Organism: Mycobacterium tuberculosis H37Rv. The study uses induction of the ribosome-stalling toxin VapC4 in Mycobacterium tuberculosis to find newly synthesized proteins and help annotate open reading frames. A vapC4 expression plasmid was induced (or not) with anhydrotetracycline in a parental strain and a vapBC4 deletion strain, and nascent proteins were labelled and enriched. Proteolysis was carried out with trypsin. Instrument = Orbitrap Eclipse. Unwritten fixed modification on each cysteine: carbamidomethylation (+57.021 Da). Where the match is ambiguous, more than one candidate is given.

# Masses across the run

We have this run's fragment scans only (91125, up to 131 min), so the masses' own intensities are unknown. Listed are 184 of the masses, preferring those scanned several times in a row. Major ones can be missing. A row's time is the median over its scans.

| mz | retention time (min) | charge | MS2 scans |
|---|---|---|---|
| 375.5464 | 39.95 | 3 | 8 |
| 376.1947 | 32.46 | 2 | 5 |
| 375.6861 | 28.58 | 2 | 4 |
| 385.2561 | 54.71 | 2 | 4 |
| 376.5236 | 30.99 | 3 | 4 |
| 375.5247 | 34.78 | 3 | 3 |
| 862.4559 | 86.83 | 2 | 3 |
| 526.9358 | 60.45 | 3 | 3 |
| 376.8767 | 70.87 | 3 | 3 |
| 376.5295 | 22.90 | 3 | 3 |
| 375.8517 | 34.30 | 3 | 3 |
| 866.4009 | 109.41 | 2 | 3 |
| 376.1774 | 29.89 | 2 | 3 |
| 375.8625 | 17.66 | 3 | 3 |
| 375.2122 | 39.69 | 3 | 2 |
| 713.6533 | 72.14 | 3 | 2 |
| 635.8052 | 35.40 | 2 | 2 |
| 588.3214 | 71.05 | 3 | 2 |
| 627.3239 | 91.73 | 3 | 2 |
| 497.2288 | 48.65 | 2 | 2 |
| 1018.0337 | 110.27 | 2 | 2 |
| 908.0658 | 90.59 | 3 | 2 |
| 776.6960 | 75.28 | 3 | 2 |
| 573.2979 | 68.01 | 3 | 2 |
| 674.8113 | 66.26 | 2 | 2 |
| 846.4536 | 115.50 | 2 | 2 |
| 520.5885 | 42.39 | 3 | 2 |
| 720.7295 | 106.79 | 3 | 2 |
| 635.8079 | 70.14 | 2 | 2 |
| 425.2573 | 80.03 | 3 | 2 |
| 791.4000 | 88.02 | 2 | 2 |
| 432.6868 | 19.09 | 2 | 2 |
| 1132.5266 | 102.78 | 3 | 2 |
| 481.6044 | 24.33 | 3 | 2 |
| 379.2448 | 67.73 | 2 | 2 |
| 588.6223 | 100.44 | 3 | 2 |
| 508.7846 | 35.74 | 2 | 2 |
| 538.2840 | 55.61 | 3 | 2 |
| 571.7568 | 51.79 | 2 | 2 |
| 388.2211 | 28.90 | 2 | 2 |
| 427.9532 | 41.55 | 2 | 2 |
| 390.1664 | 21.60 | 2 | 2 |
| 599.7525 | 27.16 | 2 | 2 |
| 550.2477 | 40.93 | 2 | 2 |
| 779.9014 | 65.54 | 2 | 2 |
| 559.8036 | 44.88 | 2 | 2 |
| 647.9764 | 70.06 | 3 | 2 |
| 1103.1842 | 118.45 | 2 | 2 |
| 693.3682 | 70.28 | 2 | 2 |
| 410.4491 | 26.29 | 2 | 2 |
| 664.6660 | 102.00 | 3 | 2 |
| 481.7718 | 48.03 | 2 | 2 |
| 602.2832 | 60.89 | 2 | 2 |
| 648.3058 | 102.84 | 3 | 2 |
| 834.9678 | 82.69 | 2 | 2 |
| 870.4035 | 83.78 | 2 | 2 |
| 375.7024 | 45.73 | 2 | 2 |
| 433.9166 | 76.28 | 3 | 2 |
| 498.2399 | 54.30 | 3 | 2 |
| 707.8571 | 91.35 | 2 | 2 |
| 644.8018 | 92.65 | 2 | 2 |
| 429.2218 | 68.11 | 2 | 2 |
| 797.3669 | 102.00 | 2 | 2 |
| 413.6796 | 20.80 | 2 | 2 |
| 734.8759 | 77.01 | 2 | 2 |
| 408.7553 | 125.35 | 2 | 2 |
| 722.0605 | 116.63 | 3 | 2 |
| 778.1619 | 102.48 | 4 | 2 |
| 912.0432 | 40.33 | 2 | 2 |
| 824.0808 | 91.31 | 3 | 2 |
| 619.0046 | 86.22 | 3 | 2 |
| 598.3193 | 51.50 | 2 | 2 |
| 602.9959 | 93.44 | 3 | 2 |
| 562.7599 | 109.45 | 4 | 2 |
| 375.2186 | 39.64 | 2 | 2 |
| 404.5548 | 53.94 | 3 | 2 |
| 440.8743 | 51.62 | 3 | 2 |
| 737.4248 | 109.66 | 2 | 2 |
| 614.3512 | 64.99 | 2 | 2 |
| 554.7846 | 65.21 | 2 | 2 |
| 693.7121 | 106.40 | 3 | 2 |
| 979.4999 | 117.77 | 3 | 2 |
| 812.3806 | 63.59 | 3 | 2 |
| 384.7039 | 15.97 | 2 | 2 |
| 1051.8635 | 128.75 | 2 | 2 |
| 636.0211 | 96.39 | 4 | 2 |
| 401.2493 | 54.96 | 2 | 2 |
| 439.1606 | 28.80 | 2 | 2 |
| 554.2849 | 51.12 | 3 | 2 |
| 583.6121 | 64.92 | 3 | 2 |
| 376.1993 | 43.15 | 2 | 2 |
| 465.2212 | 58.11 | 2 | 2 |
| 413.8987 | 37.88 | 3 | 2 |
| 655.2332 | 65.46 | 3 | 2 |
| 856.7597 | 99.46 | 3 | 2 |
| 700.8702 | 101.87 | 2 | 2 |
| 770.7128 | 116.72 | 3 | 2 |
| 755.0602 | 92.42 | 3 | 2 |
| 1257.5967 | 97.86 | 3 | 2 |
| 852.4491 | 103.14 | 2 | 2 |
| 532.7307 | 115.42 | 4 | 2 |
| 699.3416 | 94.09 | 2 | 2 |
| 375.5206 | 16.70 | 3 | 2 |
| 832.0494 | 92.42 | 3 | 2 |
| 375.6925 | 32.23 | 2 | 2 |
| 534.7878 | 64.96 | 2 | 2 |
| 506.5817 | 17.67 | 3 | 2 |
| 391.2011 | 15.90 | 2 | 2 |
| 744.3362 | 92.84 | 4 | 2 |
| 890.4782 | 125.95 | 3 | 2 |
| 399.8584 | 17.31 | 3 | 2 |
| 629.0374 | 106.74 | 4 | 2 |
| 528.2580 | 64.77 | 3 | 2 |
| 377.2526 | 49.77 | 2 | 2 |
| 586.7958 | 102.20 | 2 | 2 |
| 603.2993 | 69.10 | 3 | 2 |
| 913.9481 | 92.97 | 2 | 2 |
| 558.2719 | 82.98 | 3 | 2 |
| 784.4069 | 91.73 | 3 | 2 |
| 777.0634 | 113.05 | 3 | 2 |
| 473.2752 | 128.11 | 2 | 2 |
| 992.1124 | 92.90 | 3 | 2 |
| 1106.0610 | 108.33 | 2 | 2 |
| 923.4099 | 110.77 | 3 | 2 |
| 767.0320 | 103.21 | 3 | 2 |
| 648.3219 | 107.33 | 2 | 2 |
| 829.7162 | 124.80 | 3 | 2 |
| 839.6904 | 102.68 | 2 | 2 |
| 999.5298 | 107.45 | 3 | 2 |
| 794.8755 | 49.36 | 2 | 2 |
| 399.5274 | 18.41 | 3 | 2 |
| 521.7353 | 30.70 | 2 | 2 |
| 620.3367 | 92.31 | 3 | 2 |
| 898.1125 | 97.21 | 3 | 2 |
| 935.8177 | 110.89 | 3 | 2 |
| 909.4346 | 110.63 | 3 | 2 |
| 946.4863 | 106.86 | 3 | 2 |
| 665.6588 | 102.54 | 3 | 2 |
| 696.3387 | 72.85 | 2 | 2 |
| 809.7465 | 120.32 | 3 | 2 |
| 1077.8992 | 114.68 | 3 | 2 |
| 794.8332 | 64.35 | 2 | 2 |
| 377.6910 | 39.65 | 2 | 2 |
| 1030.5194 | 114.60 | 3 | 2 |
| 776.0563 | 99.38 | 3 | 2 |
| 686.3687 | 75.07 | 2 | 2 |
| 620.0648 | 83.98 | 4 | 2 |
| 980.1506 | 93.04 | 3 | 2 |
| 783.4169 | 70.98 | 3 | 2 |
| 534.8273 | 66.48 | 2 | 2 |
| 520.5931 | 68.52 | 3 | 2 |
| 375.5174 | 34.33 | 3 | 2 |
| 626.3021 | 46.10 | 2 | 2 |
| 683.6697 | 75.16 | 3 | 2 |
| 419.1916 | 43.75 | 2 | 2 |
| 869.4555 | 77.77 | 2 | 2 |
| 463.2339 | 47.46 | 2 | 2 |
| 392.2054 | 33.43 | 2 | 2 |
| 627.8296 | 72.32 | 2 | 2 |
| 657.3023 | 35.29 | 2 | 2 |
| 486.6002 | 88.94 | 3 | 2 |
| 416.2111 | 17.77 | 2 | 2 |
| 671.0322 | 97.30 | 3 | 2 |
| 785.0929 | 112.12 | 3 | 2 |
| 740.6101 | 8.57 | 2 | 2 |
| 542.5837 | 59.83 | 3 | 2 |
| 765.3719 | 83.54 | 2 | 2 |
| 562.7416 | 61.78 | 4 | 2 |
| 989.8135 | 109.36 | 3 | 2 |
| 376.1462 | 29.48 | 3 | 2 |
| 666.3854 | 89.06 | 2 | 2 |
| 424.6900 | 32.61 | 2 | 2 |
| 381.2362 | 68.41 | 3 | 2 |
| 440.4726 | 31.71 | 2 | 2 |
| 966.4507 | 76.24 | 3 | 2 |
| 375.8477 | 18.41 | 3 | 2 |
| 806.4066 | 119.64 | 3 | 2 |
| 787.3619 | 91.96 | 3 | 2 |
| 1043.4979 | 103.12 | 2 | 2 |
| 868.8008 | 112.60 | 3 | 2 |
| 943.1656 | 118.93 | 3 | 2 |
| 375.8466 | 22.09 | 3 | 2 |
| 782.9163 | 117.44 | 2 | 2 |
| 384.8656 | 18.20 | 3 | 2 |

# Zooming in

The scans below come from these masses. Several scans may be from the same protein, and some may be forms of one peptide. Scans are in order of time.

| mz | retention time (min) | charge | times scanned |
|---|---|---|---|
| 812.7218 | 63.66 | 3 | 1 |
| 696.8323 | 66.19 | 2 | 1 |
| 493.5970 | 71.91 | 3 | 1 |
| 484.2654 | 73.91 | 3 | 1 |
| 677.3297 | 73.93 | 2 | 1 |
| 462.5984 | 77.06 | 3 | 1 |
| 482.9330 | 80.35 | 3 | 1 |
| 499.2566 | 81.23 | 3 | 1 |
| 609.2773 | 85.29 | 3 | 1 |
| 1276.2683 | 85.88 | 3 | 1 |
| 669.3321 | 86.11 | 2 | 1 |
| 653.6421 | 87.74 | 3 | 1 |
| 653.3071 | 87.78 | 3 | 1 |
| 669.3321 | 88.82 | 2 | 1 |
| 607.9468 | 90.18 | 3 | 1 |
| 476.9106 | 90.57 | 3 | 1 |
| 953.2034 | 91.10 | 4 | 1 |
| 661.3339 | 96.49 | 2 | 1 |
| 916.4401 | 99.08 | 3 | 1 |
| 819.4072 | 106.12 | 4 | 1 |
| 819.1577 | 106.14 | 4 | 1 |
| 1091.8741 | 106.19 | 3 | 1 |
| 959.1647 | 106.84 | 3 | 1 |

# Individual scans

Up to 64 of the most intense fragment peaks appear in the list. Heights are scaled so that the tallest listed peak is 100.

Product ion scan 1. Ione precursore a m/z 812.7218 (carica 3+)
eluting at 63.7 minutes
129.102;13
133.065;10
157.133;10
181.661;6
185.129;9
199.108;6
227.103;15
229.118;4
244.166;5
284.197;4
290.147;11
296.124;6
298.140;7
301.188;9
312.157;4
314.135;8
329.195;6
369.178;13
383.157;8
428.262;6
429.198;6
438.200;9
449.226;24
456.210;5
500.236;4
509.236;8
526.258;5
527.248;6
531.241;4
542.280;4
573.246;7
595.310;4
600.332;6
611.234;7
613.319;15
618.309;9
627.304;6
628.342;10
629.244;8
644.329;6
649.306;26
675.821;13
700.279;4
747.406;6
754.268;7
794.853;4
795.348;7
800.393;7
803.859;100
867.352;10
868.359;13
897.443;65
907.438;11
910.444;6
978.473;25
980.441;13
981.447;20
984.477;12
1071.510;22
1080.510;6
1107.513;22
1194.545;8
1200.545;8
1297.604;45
Suggested sequence: AIVEEAPAEASAPESSPGDAEVGPR (99%)
Protein: Probable multifunctional mycocerosic acid synthase membrane-associated Mas (mas, I6Y231)
Fragment matches: 157.133 [a2+], 185.129 [b2+], 284.197 [b3+], 296.124 [internal-PES-H2O], 298.140 [internal-EAP], 314.135 [internal-PES], 329.195 [y3+], 369.178 [internal-EAPA], 428.262 [y4+], 429.198 [internal-VEEA], 449.226 [y9++], 456.210 [internal-PAEAS], 527.248 [y11-H2O++], 542.280 [b5+], 595.310 [b6-H2O+], 613.319 [b6+], 628.342 [y6+], 649.306 [y13++], 675.821 [y14-H2O++], 800.393 [y8+], 897.443 [y9+], 984.477 [y10+], 1071.510 [y11+], 1200.545 [y12+], 1297.604 [y13+]

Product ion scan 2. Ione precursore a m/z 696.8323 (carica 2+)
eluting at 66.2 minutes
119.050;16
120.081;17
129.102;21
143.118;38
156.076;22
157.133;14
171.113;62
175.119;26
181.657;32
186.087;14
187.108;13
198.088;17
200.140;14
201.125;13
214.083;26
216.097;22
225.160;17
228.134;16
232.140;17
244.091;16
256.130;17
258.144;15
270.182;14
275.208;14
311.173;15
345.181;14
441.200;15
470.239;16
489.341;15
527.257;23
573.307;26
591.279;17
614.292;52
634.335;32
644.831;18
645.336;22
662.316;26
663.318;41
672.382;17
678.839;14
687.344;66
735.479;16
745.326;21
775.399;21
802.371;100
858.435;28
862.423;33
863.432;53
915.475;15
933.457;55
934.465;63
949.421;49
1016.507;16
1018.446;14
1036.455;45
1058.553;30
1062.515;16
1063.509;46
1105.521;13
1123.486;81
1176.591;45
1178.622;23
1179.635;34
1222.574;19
Suggested sequence: VAVSSFGMSGTNVH (99%)
Protein: Probable multifunctional mycocerosic acid synthase membrane-associated Mas (mas, I6Y231)
Fragment matches: 120.081 [imm(F)], 143.118 [a2+], 156.076 [y1+], 171.113 [b2+], 258.144 [internal-AVS], 270.182 [b3+], 470.239 [y4+], 527.257 [y5+], 573.307 [b6-H2O+], 614.292 [y6+], 745.326 [y7+], 949.421 [y9+], 1018.446 [y10-H2O+], 1036.455 [y10+], 1123.486 [y11+], 1222.574 [y12+]

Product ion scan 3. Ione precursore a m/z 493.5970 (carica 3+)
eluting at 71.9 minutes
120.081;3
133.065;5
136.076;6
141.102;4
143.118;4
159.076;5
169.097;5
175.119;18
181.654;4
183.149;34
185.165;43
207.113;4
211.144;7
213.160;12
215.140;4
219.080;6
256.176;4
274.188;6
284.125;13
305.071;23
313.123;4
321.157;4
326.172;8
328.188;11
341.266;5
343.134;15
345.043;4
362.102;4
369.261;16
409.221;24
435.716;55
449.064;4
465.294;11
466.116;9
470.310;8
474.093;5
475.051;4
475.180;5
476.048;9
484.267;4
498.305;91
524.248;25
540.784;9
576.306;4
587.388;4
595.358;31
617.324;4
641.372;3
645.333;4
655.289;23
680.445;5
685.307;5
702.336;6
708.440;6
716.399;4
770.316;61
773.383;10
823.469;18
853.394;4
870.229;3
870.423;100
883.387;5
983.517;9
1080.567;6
Suggested sequence: LVDAPLPAW(+31.99)THAR (90%)
Protein: Probable multifunctional mycocerosic acid synthase membrane-associated Mas (mas, I6Y231)
Fragment matches: 175.119 [y1+], 185.165 [a2+], 213.160 [b2+], 284.125 [internal-DAP], 328.188 [b3+], 435.716 [y7++], 484.267 [y4+], 540.784 [y9++], 576.306 [y10++], 617.324 [b11++], 685.307 [y5-NH3+], 702.336 [y5+], 773.383 [y6+], 853.394 [y7-NH3+], 870.423 [y7+], 983.517 [y8+], 1080.567 [y9+]

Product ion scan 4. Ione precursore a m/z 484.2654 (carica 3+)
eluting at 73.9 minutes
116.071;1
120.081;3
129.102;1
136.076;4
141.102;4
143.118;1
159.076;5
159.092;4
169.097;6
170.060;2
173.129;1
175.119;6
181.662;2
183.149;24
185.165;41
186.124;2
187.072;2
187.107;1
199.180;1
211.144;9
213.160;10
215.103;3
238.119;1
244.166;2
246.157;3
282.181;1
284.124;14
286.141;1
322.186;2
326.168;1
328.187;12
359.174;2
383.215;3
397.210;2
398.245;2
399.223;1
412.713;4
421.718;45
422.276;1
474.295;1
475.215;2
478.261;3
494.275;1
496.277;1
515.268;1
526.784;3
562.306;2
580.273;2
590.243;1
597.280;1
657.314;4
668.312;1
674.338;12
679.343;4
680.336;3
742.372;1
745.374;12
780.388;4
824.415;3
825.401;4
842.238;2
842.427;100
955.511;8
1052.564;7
Against scan 3, this peptide measures about 27.99 Da lighter. The peaks in common include that scan's b2+, b3+ and y1+. Moved by the same mass, divided by the ion's charge: scan 3's y5+ to 674.338, y6+ to 745.374, y7+ to 842.427, y7++ to 421.718, y8+ to 955.511.
Suggested sequence: LVDAPLPAW(+3.99)THAR (90%)
Protein: Probable multifunctional mycocerosic acid synthase membrane-associated Mas (mas, I6Y231)
Fragment matches: 141.102 [internal-AP-CO], 159.076 [internal-DA-CO], 159.092 [imm(W)], 169.097 [internal-AP], 175.119 [y1+], 183.149 [internal-PL-CO], 185.165 [a2+], 187.072 [internal-DA], 187.107 [internal-VD-CO], 211.144 [internal-PL], 213.160 [b2+], 215.103 [internal-VD], 246.157 [y2+], 282.181 [internal-APL], 284.124 [internal-DAP], 286.141 [internal-VDA], 328.187 [b3+], 359.174 [internal-PAW(+3.99)], 383.215 [y3+], 397.210 [internal-DAPL], 399.223 [b4+], 412.713 [y7-H2O++], 421.718 [y7++], 478.261 [y8++], 496.277 [b5+], 526.784 [y9++], 562.306 [y10++], 597.280 [internal-PAW(+3.99)TH], 657.314 [y5-NH3+], 668.312 [internal-PAW(+3.99)THA], 674.338 [y5+], 745.374 [y6+], 824.415 [y7-H2O+], 825.401 [y7-NH3+], 842.427 [y7+], 955.511 [y8+], 1052.564 [y9+]

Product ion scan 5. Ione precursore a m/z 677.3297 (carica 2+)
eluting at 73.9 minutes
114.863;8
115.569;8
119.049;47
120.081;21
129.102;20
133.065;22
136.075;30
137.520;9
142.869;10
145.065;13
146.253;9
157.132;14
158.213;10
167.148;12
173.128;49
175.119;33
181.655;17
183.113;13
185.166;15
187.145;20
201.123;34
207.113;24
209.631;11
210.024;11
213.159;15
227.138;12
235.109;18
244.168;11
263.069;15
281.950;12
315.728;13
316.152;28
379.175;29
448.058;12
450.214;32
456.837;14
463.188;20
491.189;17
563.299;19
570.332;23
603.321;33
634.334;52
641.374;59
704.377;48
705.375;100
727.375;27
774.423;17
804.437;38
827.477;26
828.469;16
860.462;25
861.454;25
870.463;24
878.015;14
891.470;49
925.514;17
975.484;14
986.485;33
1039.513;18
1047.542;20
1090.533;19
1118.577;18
Suggested sequence: SLDM(+15.99)SVAALAGM(+15.99)R (99%)
Protein: Probable multifunctional mycocerosic acid synthase membrane-associated Mas (mas, I6Y231)
Fragment matches: 173.128 [a2+], 175.119 [y1+], 183.113 [b2-H2O+], 201.123 [b2+], 316.152 [b3+], 379.175 [y3+], 450.214 [y4+], 463.188 [b4+], 563.299 [y5+], 570.332 [y6-CH4SO+], 634.334 [y6+], 641.374 [y7-CH4SO+], 705.375 [y7+], 804.437 [y8+], 827.477 [y9-CH4SO+], 891.470 [y9+], 975.484 [b10+]

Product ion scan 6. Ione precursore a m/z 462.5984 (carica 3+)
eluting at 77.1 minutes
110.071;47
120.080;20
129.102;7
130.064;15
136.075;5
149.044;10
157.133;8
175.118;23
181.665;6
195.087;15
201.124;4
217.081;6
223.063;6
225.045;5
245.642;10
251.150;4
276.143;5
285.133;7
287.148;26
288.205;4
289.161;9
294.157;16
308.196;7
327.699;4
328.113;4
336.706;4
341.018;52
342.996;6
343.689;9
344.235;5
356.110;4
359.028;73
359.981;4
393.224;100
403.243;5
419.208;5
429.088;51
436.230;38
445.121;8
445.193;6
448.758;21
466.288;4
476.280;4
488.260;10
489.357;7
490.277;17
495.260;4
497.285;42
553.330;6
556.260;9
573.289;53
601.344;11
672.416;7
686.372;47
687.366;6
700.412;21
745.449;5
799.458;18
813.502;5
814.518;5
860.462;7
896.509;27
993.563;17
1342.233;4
Suggested sequence: HGVVPPLLHFNR (99%)
Protein: Probable multifunctional mycocerosic acid synthase membrane-associated Mas (mas, I6Y231)
Fragment matches: 110.071 [imm(H)], 120.080 [imm(F)], 175.118 [y1+], 195.087 [b2+], 245.642 [b5++], 251.150 [internal-LH], 276.143 [b3-H2O+], 285.133 [internal-HF], 287.148 [y4++], 289.161 [y2+], 294.157 [b3+], 308.196 [internal-PPL], 343.689 [y5++], 393.224 [b4+], 419.208 [y3-NH3+], 436.230 [y3+], 448.758 [y7++], 490.277 [b5+], 497.285 [y8++], 556.260 [y4-NH3+], 573.289 [y4+], 672.416 [a7+], 686.372 [y5+], 700.412 [b7+], 799.458 [y6+], 813.502 [b8+], 896.509 [y7+], 993.563 [y8+]

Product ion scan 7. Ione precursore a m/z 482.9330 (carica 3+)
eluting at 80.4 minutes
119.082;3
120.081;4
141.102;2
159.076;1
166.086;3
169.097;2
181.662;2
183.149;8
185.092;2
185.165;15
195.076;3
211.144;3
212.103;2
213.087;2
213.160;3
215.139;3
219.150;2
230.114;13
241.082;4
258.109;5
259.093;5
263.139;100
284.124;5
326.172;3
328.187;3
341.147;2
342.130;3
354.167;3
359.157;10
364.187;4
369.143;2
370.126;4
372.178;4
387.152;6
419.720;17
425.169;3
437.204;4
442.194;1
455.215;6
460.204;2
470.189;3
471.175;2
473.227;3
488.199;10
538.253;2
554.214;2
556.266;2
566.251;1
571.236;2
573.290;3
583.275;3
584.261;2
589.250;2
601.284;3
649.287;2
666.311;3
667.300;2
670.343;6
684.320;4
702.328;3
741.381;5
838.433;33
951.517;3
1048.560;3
Against scan 4, this peptide measures about 4.00 Da lighter. The peaks in common include that scan's b2+ and b3+. Moved by the same mass, divided by the ion's charge: that scan's y5+ to 670.343, y6+ to 741.381, y7+ to 838.433, y7++ to 419.720, y8+ to 951.517.
Suggested sequence: LVDAPLPAWTHAR (99%)
Protein: Probable multifunctional mycocerosic acid synthase membrane-associated Mas (mas, I6Y231)
Fragment matches: 185.165 [a2+], 213.160 [b2+], 284.124 [internal-DAP], 328.187 [b3+], 419.720 [y7++], 670.343 [y5+], 741.381 [y6+], 838.433 [y7+], 951.517 [y8+], 1048.560 [y9+]

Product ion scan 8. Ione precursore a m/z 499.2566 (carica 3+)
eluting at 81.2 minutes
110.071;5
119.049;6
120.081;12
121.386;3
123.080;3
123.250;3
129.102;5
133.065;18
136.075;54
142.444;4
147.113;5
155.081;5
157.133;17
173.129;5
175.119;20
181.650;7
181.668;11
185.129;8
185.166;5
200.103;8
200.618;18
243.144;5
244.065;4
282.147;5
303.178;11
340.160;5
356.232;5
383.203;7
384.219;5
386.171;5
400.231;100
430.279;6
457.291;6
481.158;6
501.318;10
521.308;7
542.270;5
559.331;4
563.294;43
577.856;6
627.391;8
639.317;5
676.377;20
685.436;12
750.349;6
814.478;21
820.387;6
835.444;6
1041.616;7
Suggested sequence: AGAALDYSALYPAGR (99%)
Protein: Probable multifunctional mycocerosic acid synthase membrane-associated Mas (mas, I6Y231)
Fragment matches: 136.075 [imm(Y)], 175.119 [y1+], 200.103 [b3+], 200.618 [y4++], 282.147 [y5++], 303.178 [y3+], 356.232 [a5+], 383.203 [y4-NH3+], 384.219 [b5+], 400.231 [y4+], 563.294 [y5+], 676.377 [y6+], 820.387 [b9+]
Likely interfering peptide: AIEAIAAALR, 2+, precursor 499.80. Ions: 185.129 [b2+], 430.279 [y4+], 501.318 [y5+], 685.436 [y7+], 814.478 [y8+]

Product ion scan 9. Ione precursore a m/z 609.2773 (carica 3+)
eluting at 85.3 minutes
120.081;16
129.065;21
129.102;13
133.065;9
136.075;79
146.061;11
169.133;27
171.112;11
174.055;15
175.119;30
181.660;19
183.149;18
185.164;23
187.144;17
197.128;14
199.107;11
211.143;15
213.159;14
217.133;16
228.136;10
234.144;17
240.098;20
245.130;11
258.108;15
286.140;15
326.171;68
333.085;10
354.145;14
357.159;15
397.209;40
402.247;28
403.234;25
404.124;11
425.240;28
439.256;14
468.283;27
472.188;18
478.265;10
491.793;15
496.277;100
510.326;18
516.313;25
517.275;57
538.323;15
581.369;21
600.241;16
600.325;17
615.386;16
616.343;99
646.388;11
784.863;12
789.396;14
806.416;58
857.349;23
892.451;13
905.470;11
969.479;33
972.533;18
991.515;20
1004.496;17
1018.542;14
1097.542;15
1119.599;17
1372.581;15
Suggested sequence: EQPVCDGAYW(+3.99)VDNLR (90%)
Protein: Probable multifunctional mycocerosic acid synthase membrane-associated Mas (mas, I6Y231)
Fragment matches: 136.075 [imm(Y)], 175.119 [y1+], 240.098 [b2-H2O+], 258.108 [b2+], 333.085 [internal-CDG], 357.159 [internal-PVC], 402.247 [y3+], 404.124 [internal-CDGA], 472.188 [internal-PVCD], 517.275 [y4+], 600.241 [internal-PVCDGA], 616.343 [y5+], 784.863 [y13++], 789.396 [y6-NH3+], 806.416 [y6+], 857.349 [b8+], 969.479 [y7+], 1097.542 [y9+], 1372.581 [y11+]

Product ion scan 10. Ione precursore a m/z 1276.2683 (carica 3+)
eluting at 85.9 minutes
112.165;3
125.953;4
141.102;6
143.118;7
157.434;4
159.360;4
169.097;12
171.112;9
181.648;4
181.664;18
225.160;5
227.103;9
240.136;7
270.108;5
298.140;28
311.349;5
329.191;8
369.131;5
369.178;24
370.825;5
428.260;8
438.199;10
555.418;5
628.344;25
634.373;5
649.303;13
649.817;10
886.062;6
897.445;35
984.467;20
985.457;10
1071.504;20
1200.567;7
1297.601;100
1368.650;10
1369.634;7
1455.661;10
Suggested sequence: VAVSSFGM(+15.99)SGTNVHAIVEEAPAEASAPESSPGDAEVGPR isolated at M+1 (90%)
Protein: Probable multifunctional mycocerosic acid synthase membrane-associated Mas (mas, I6Y231)
Fragment matches: 141.102 [internal-AP-CO], 143.118 [a2+], 169.097 [internal-AP], 171.112 [b2+], 227.103 [internal-PE], 240.136 [internal-APA], 270.108 [internal-PGD], 298.140 [internal-EAP], 329.191 [y3+], 369.178 [internal-EAPA], 428.260 [y4+], 628.344 [y6+], 649.303 [y13++], 897.445 [y9+], 984.467 [y10+], 1071.504 [y11+], 1200.567 [y12+], 1297.601 [y13+], 1368.650 [y14+], 1369.634 [b28-NH3++], 1455.661 [y15+]

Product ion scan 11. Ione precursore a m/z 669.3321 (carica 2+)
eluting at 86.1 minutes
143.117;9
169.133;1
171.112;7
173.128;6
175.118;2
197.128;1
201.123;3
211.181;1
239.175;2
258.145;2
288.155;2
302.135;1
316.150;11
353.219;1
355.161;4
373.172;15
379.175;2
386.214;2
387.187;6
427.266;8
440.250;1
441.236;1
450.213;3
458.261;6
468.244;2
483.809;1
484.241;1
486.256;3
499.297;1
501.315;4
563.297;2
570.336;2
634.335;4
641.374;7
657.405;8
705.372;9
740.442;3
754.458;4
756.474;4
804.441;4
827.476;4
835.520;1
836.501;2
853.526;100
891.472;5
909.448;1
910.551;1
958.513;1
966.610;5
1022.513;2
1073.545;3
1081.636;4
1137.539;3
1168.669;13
Compared with scan 5, the neutral mass is about 16.00 Da lighter. Recurring here: that scan's y1+, y3+, y4+, y5+, y6+, y7+, y8+ and y9+.
Suggested sequence: SLDMSVAALAGM(+15.99)R (99%)
Protein: Probable multifunctional mycocerosic acid synthase membrane-associated Mas (mas, I6Y231)
Fragment matches: 173.128 [a2+], 175.118 [y1+], 201.123 [b2+], 288.155 [a3+], 316.150 [b3+], 379.175 [y3+], 386.214 [y4-CH4SO+], 450.213 [y4+], 499.297 [y5-CH4SO+], 563.297 [y5+], 570.336 [y6-CH4SO+], 634.335 [y6+], 641.374 [y7-CH4SO+], 705.372 [y7+], 740.442 [y8-CH4SO+], 804.441 [y8+], 827.476 [y9-CH4SO+], 891.472 [y9+], 958.513 [y10-CH4SO+], 1022.513 [y10+], 1073.545 [y11-CH4SO+], 1137.539 [y11+]
Likely interfering peptide: AVSDIPVGVGLGVR, 2+, precursor 669.89. Ions: 171.112 [b2+], 258.145 [b3+], 373.172 [b4+], 486.256 [b5+], 501.315 [y5+], 657.405 [y7+], 756.474 [y8+], 853.526 [y9+], 966.610 [y10+], 1081.636 [y11+], 1168.669 [y12+]

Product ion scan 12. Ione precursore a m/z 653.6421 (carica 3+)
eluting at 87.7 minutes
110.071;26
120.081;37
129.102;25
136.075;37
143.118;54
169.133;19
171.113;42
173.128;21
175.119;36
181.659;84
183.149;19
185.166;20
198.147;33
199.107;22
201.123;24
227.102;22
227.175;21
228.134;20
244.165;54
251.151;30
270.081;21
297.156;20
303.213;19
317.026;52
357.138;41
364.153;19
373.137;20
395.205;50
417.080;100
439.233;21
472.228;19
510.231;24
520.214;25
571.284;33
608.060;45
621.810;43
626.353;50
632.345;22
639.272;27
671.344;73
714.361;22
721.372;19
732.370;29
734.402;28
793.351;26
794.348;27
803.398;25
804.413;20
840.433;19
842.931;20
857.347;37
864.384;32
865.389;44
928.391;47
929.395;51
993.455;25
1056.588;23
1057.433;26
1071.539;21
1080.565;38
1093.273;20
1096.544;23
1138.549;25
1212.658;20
Suggested sequence: NTVQFAAAVQAAM(+15.99)EDGYR isolated at M+1 (90%)
Protein: Probable multifunctional mycocerosic acid synthase membrane-associated Mas (mas, I6Y231)
Fragment matches: 120.081 [imm(F)], 136.075 [imm(Y)], 175.119 [y1+], 297.156 [b3-H2O+], 395.205 [y3+], 510.231 [y4+], 520.214 [y9-NH3++], 639.272 [y5+], 714.361 [b7-H2O+], 732.370 [b7+], 793.351 [y7-CH4SO+], 794.348 [y7-CH4SO+ iso1], 803.398 [b8+], 857.347 [y7+], 864.384 [y8-CH4SO+], 865.389 [y8-CH4SO+ iso1], 928.391 [y8+], 929.395 [y8+ iso1]

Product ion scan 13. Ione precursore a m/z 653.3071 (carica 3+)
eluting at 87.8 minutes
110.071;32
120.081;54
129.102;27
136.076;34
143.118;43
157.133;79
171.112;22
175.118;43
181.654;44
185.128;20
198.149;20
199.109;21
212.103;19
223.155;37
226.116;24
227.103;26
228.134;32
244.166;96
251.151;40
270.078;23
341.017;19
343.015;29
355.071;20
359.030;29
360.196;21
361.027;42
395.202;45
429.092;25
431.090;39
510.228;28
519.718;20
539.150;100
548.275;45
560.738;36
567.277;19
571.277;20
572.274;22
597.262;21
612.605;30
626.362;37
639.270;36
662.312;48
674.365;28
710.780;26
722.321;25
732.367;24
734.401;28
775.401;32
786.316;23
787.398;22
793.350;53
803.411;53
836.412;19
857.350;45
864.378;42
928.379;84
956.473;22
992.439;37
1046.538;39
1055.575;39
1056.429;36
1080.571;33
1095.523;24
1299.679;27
Suggested sequence: NTVQFAAAVQAAM(+15.99)EDGYR (99%)
Protein: Probable multifunctional mycocerosic acid synthase membrane-associated Mas (mas, I6Y231)
Fragment matches: 120.081 [imm(F)], 136.076 [imm(Y)], 175.118 [y1+], 395.202 [y3+], 510.228 [y4+], 519.718 [y9-H2O++], 572.274 [b5-H2O+], 639.270 [y5+], 732.367 [b7+], 786.316 [y6+], 793.350 [y7-CH4SO+], 803.411 [b8+], 857.350 [y7+], 864.378 [y8-CH4SO+], 928.379 [y8+], 992.439 [y9-CH4SO+], 1056.429 [y9+]

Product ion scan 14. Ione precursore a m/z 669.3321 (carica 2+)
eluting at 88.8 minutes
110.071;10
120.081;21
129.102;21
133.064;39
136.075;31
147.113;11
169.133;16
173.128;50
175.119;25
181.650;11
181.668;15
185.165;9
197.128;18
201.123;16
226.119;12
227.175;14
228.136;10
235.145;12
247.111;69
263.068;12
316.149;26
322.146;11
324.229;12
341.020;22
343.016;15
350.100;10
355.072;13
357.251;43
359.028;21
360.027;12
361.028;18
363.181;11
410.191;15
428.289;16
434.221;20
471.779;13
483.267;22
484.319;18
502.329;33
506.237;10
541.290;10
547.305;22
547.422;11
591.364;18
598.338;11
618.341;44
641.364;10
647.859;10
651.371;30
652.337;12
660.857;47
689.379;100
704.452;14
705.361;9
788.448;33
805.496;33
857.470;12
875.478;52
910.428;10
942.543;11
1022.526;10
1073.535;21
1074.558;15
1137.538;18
The same precursor as scan 11, but 3 min later. A modification may sit on another residue here, which would move the fragments between the two sites. Shared peaks include that scan's b2+, b3+, y1+, y10+ and y11+.
Suggested sequence: SLDM(+15.99)SVAALAGMR (99%)
Protein: Probable multifunctional mycocerosic acid synthase membrane-associated Mas (mas, I6Y231)
Fragment matches: 173.128 [a2+], 175.119 [y1+], 201.123 [b2+], 316.149 [b3+], 350.100 [internal-DM(+15.99)S], 363.181 [y3+], 434.221 [y4+], 547.305 [y5+], 618.341 [y6+], 689.379 [y7+], 788.448 [y8+], 857.470 [y9-H2O+], 875.478 [y9+], 1022.526 [y10+], 1137.538 [y11+]

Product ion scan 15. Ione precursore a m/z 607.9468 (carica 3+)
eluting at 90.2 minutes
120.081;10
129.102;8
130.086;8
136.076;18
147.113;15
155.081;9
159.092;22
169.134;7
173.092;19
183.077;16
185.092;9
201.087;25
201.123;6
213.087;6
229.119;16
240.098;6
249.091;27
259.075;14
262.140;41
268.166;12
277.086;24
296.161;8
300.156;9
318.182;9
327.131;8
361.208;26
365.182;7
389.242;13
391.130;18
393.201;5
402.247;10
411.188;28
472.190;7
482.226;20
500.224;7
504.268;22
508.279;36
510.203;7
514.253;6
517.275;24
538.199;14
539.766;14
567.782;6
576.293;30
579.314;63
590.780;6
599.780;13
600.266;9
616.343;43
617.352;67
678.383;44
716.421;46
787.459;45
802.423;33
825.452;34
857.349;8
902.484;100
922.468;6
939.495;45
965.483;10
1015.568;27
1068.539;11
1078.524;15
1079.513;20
Compared with scan 9, this peptide measures about 3.99 Da lighter. Shared peaks include scan 9's b8+, y3+, y4+ and y5+. Shifted by that mass: that scan's y6+ to 802.423, y7+ to 965.483.
Suggested sequence: EQPVCDGAYWVDNLR (90%)
Protein: Probable multifunctional mycocerosic acid synthase membrane-associated Mas (mas, I6Y231)
Fragment matches: 136.076 [imm(Y)], 159.092 [imm(W)], 240.098 [b2-H2O+], 393.201 [y6-NH3++], 402.247 [y3+], 517.275 [y4+], 616.343 [y5+], 802.423 [y6+], 857.349 [b8+], 965.483 [y7+]

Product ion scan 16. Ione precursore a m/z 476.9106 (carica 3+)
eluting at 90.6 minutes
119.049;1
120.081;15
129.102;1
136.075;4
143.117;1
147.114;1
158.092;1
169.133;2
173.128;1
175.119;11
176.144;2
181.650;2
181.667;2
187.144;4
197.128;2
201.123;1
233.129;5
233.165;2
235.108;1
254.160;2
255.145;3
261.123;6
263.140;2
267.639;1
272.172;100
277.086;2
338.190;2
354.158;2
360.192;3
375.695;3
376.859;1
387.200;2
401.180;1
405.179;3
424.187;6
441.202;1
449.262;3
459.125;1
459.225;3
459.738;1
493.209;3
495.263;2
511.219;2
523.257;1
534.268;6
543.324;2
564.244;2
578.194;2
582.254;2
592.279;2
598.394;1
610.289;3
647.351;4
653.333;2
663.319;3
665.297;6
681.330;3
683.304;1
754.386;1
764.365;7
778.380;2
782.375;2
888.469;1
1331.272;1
Suggested sequence: VPYYSATLFDPR (99%)
Protein: Probable multifunctional mycocerosic acid synthase membrane-associated Mas (mas, I6Y231)
Fragment matches: 120.081 [imm(F)], 136.075 [imm(Y)], 158.092 [y1-NH3+], 169.133 [a2+], 175.119 [y1+], 197.128 [b2+], 233.129 [internal-PY-CO], 254.160 [y2-H2O+], 255.145 [y2-NH3+], 261.123 [internal-PY], 267.639 [y4++], 272.172 [y2+], 360.192 [b3+], 387.200 [y3+], 424.187 [internal-PYY], 495.263 [a4+], 511.219 [internal-PYYS], 523.257 [b4+], 534.268 [y4+], 582.254 [internal-PYYSA], 592.279 [b5-H2O+], 610.289 [b5+], 647.351 [y5+], 653.333 [a6+], 663.319 [b6-H2O+], 681.330 [b6+], 683.304 [internal-PYYSAT], 764.365 [b7-H2O+], 782.375 [b7+], 888.469 [y8-H2O+]

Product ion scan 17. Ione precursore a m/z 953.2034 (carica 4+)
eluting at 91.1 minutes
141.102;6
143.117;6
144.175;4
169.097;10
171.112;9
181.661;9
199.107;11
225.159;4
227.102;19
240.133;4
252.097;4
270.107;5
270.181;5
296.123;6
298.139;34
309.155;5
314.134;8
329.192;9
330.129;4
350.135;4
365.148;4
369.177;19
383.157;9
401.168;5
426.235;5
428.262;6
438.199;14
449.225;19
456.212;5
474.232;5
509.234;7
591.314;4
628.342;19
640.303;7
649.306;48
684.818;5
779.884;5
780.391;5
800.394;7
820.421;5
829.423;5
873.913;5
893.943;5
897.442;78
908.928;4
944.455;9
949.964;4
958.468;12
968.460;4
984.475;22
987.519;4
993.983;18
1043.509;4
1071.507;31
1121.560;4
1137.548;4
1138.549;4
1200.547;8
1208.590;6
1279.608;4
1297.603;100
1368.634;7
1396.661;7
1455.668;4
Against scan 1, the neutral mass is about 1373.64 Da heavier. Shared peaks include that scan's y8+, y9+, y9++, y10+, y11+, y12+, y13+ and y13++.
Suggested sequence: VAVSSFGMSGTNVHAIVEEAPAEASAPESSPGDAEVGPR (99%)
Protein: Probable multifunctional mycocerosic acid synthase membrane-associated Mas (mas, I6Y231)
Fragment matches: 141.102 [internal-AP-CO], 143.117 [a2+], 169.097 [internal-AP], 171.112 [b2+], 199.107 [internal-PE-CO], 227.102 [internal-PE], 240.133 [internal-APA], 270.107 [internal-PGD], 270.181 [b3+], 296.123 [internal-PES-H2O], 298.139 [internal-EAP], 314.134 [internal-PES], 329.192 [y3+], 330.129 [internal-EEA], 369.177 [internal-EAPA], 401.168 [internal-PESS], 426.235 [b5-H2O+], 428.262 [y4+], 449.225 [y9++], 456.212 [internal-PAEAS], 591.314 [b6+], 628.342 [y6+], 640.303 [y13-H2O++], 649.306 [y13++], 684.818 [y14++], 779.884 [b16++], 780.391 [b16++ iso1], 800.394 [y8+], 820.421 [b17-H2O++], 829.423 [b17++], 893.943 [b18++], 897.442 [y9+], 958.468 [b19++], 984.475 [y10+], 993.983 [b20++], 1071.507 [y11+], 1200.547 [y12+], 1297.603 [y13+], 1368.634 [y14+], 1455.668 [y15+]

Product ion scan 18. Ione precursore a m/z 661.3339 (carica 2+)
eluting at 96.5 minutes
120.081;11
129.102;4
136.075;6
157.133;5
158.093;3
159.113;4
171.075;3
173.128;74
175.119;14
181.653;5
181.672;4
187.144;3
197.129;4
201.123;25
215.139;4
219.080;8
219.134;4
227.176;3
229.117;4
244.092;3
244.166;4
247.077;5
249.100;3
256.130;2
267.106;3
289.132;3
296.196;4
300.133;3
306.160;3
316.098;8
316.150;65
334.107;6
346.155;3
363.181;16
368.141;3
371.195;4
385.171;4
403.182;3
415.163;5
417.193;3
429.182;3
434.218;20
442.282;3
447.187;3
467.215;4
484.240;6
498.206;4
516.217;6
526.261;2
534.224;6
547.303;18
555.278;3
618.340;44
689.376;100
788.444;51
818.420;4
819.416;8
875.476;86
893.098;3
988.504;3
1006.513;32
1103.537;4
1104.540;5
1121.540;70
Compared with scan 11, this peptide measures about 16.00 Da lighter. Shared peaks include that scan's b2+, b3+ and y1+. Shifted by that mass: that scan's y3+ to 363.181, y4+ to 434.218, y5+ to 547.303, y6+ to 618.340, y7+ to 689.376.
Suggested sequence: SLDMSVAALAGMR (99%)
Protein: Probable multifunctional mycocerosic acid synthase membrane-associated Mas (mas, I6Y231)
Fragment matches: 158.093 [y1-NH3+], 173.128 [a2+], 175.119 [y1+], 201.123 [b2+], 219.080 [internal-MS], 229.117 [internal-LD], 247.077 [internal-DM], 289.132 [y2-NH3+], 306.160 [y2+], 316.098 [internal-DMS-H2O], 316.150 [b3+], 334.107 [internal-DMS], 346.155 [y3-NH3+], 363.181 [y3+], 417.193 [y4-NH3+], 429.182 [b4-H2O+], 434.218 [y4+], 447.187 [b4+], 516.217 [b5-H2O+], 534.224 [b5+], 547.303 [y5+], 618.340 [y6+], 689.376 [y7+], 788.444 [y8+], 875.476 [y9+], 988.504 [y10-H2O+], 1006.513 [y10+], 1103.537 [y11-H2O+], 1104.540 [y11-H2O+ iso1], 1121.540 [y11+]

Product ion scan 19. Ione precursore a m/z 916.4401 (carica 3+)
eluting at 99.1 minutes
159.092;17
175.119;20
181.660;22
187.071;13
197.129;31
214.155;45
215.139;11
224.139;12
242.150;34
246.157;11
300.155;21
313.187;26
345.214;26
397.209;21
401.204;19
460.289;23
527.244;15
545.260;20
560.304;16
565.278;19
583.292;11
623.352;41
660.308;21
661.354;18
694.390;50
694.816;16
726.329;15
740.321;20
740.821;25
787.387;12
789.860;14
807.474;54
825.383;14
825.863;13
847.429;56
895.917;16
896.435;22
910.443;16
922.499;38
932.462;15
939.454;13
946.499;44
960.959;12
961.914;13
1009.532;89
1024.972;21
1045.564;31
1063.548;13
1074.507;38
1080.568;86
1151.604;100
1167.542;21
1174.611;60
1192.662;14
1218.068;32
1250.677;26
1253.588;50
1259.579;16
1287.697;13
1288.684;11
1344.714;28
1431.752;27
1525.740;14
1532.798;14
Suggested sequence: QLATWVEEHQDCVAASDLAYTLAR (99%)
Protein: Probable multifunctional mycocerosic acid synthase membrane-associated Mas (mas, I6Y231)
Fragment matches: 159.092 [imm(W)], 175.119 [y1+], 197.129 [internal-TL-H2O], 214.155 [a2+], 215.139 [internal-TL], 224.139 [b2-H2O+], 242.150 [b2+], 246.157 [y2+], 300.155 [internal-DLA], 313.187 [b3+], 397.209 [b4-NH3+], 460.289 [y4+], 583.292 [b5-NH3+], 623.352 [y5+], 660.308 [b11-H2O++], 694.390 [y6+], 740.321 [b12-H2O++], 740.821 [b12-H2O++ iso1], 789.860 [b13-H2O++], 807.474 [y7+], 825.863 [b14-NH3++], 910.443 [p-H2O+++], 922.499 [y8+], 939.454 [b8-H2O+], 961.914 [b17-H2O++], 1009.532 [y9+], 1024.972 [y18++], 1063.548 [y10-NH3+], 1074.507 [y19++], 1080.568 [y10+], 1151.604 [y11+], 1167.542 [y20++], 1218.068 [y21++], 1250.677 [y12+], 1253.588 [y22++], 1525.740 [y14+]

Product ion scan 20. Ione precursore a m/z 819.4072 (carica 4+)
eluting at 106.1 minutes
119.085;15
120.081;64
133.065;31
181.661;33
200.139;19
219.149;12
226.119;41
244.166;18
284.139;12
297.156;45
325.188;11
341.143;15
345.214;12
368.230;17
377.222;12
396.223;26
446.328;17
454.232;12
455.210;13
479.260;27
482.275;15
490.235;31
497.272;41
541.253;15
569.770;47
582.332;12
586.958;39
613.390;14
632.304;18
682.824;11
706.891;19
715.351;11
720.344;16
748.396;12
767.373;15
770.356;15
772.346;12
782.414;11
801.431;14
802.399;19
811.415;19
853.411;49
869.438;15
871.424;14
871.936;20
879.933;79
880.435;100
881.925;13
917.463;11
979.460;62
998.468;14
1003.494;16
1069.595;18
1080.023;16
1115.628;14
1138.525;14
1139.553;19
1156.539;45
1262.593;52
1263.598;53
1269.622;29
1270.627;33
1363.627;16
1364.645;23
Suggested sequence: LPDELSDVETGLFVPQAVTPWPNGNDHTPK isolated at M+1 (90%)
Protein: Probable multifunctional mycocerosic acid synthase membrane-associated Mas (mas, I6Y231)
Fragment matches: 120.081 [imm(F)], 244.166 [y2+], 297.156 [internal-PQA], 325.188 [internal-VPQ], 345.214 [y3+], 396.223 [internal-VPQA], 455.210 [b4+], 482.275 [y4+], 490.235 [y9++], 497.272 [internal-PQAVT], 586.958 [y16+++], 767.373 [y14++], 770.356 [b7+], 802.399 [y22+++], 871.424 [y16-NH3++], 879.933 [y16++], 880.435 [y16++ iso1], 979.460 [y9+], 998.468 [b9+], 1138.525 [b11-H2O+], 1156.539 [b11+], 1262.593 [y11+], 1263.598 [y11+ iso1], 1269.622 [b12+], 1270.627 [b12+ iso1], 1363.627 [y12+]

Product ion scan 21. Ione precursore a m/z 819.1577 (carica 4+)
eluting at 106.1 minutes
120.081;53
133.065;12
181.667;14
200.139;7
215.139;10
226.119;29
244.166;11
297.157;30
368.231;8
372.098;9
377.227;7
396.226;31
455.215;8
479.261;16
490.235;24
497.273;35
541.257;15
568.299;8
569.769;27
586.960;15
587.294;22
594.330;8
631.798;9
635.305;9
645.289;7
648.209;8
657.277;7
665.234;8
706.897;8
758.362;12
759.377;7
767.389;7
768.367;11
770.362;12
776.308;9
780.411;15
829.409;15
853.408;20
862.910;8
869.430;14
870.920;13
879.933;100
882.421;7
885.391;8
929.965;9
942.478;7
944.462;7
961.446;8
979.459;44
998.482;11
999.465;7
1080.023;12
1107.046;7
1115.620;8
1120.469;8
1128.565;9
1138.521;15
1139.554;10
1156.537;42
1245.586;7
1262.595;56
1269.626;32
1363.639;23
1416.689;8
Suggested sequence: LPDELSDVETGLFVPQAVTPWPNGNDHTPK (99%)
Protein: Probable multifunctional mycocerosic acid synthase membrane-associated Mas (mas, I6Y231)
Fragment matches: 120.081 [imm(F)], 226.119 [internal-PQ], 244.166 [y2+], 297.157 [internal-PQA], 396.226 [internal-VPQA], 455.215 [b4+], 490.235 [y9++], 497.273 [internal-PQAVT], 568.299 [b5+], 586.960 [y16+++], 587.294 [y16+++ iso1], 594.330 [internal-PQAVTP], 631.798 [y11++], 657.277 [internal-PDELSD], 758.362 [y14-H2O++], 759.377 [y21+++], 767.389 [y14++], 768.367 [y7+], 770.362 [b7+], 869.430 [b8+], 870.920 [y16-H2O++], 879.933 [y16++], 882.421 [y8+], 961.446 [y9-H2O+], 979.459 [y9+], 998.482 [b9+], 1138.521 [b11-H2O+], 1156.537 [b11+], 1245.586 [y11-NH3+], 1262.595 [y11+], 1269.626 [b12+], 1363.639 [y12+], 1416.689 [b13+]

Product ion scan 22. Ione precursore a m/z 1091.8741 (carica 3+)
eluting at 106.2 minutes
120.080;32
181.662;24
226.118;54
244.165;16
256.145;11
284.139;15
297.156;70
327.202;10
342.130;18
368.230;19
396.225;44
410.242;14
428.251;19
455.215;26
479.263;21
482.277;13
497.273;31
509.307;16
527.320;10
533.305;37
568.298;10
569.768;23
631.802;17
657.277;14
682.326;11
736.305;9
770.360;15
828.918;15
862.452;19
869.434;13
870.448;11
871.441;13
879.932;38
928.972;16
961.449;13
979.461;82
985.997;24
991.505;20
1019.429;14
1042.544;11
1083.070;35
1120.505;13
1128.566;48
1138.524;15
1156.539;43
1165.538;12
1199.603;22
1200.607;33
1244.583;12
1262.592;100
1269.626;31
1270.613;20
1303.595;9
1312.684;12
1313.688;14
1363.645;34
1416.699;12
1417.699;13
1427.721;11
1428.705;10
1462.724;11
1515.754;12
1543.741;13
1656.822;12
The same neutral mass as scan 21, in a different charge state and at about the same time. Shared peaks include that scan's b12+, b13+, y2+, y9+, y11+, y11++, y12+ and y16++.
Suggested sequence: LPDELSDVETGLFVPQAVTPWPNGNDHTPK (98%)
Protein: Probable multifunctional mycocerosic acid synthase membrane-associated Mas (mas, I6Y231)
Fragment matches: 120.080 [imm(F)], 226.118 [internal-PQ], 244.165 [y2+], 256.145 [internal-PW-CO], 284.139 [internal-PW], 297.156 [internal-PQA], 327.202 [y3-H2O+], 342.130 [internal-PDE], 396.225 [internal-VPQA], 455.215 [b4+], 482.277 [y4+], 497.273 [internal-PQAVT], 568.298 [b5+], 631.802 [y11++], 657.277 [internal-PDELSD], 682.326 [y12++], 770.360 [b7+], 869.434 [b8+], 879.932 [y16++], 961.449 [y9-H2O+], 979.461 [y9+], 1138.524 [b11-H2O+], 1156.539 [b11+], 1165.538 [y10+], 1244.583 [y11-H2O+], 1262.592 [y11+], 1269.626 [b12+], 1363.645 [y12+], 1416.699 [b13+], 1417.699 [b13+ iso1], 1462.724 [y13+], 1515.754 [b14+]
Likely interfering peptide: VLNTVLDDLAHETLDASTVR, 2+, precursor 1091.57. Ions: 428.251 [b4+], 527.320 [b5+], 533.305 [y5+], 991.505 [y9+], 1128.566 [y10+], 1199.603 [y11+], 1312.684 [y12+], 1427.721 [y13+]

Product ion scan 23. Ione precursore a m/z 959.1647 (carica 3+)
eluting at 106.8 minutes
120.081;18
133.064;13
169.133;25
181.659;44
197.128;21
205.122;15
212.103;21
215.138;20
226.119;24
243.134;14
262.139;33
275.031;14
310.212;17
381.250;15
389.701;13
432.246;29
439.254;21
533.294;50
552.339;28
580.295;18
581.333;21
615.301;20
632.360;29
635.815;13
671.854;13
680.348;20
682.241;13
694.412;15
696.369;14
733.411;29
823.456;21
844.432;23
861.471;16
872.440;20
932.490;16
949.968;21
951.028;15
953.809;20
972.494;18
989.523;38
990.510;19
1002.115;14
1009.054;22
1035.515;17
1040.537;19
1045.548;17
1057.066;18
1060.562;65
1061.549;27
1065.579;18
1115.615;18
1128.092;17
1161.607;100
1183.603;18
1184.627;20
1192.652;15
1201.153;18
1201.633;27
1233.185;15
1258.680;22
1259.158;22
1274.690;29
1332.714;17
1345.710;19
Suggested sequence: LEPVIAAESGFSVTEAITAQQTVTGIDK (90%)
Protein: Probable multifunctional mycocerosic acid synthase membrane-associated Mas (mas, I6Y231)
Fragment matches: 120.081 [imm(F)], 169.133 [internal-PV-CO], 197.128 [internal-PV], 215.138 [a2+], 243.134 [b2+], 262.139 [y2+], 310.212 [internal-PVI], 381.250 [internal-PVIA], 432.246 [y4+], 439.254 [b4+], 533.294 [y5+], 552.339 [b5+], 581.333 [internal-PVIAAE], 632.360 [y6+], 694.412 [b7+], 733.411 [y7+], 823.456 [b8+], 844.432 [y8-NH3+], 861.471 [y8+], 972.494 [y9-NH3+], 989.523 [y9+], 1060.562 [y10+], 1161.607 [y11+], 1183.603 [b12-H2O+], 1274.690 [y12+]

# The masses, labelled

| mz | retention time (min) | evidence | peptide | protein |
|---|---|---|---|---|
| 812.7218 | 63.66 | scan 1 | AIVEEAPAEASAPESSPGDAEVGPR | mas |
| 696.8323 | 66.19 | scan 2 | VAVSSFGMSGTNVH | mas |
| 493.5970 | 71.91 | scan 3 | LVDAPLPAW(+31.99)THAR | mas |
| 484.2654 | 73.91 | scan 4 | LVDAPLPAW(+3.99)THAR | mas |
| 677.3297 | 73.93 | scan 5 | SLDM(+15.99)SVAALAGM(+15.99)R | mas |
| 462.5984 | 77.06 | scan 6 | HGVVPPLLHFNR | mas |
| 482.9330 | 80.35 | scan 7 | LVDAPLPAWTHAR | mas |
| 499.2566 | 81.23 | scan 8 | AGAALDYSALYPAGR | mas |
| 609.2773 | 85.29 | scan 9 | EQPVCDGAYW(+3.99)VDNLR | mas |
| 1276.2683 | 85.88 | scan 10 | VAVSSFGM(+15.99)SGTNVHAIVEEAPAEASAPESSPGDAEVGPR isolated at M+1 | mas |
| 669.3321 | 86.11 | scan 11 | SLDMSVAALAGM(+15.99)R | mas |
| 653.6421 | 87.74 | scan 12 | NTVQFAAAVQAAM(+15.99)EDGYR isolated at M+1 | mas |
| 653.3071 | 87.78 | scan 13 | NTVQFAAAVQAAM(+15.99)EDGYR | mas |
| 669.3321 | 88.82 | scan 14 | SLDM(+15.99)SVAALAGMR | mas |
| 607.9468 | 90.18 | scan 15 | EQPVCDGAYWVDNLR | mas |
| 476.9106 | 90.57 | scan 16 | VPYYSATLFDPR | mas |
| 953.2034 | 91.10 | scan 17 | VAVSSFGMSGTNVHAIVEEAPAEASAPESSPGDAEVGPR | mas |
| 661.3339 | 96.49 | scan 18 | SLDMSVAALAGMR | mas |
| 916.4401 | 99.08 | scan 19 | QLATWVEEHQDCVAASDLAYTLAR | mas |
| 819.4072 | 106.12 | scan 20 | LPDELSDVETGLFVPQAVTPWPNGNDHTPK isolated at M+1 | mas |
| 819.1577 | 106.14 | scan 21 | LPDELSDVETGLFVPQAVTPWPNGNDHTPK | mas |
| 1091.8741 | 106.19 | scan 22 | LPDELSDVETGLFVPQAVTPWPNGNDHTPK | mas |
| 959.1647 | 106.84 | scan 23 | LEPVIAAESGFSVTEAITAQQTVTGIDK | mas |

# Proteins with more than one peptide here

- Scans 1, 2, 3, 4, 5, 6, 7, 8, 9, 10, 11, 12, 13, 14, 15, 16, 17, 18, 19, 20, 21, 22 and 23: 13 peptides of Probable multifunctional mycocerosic acid synthase membrane-associated Mas (mas, I6Y231). These scans cover residues 367-408, 410-448, 466-489, 565-592, 752-796, 817-829 and 848-875 of its 2111 residues.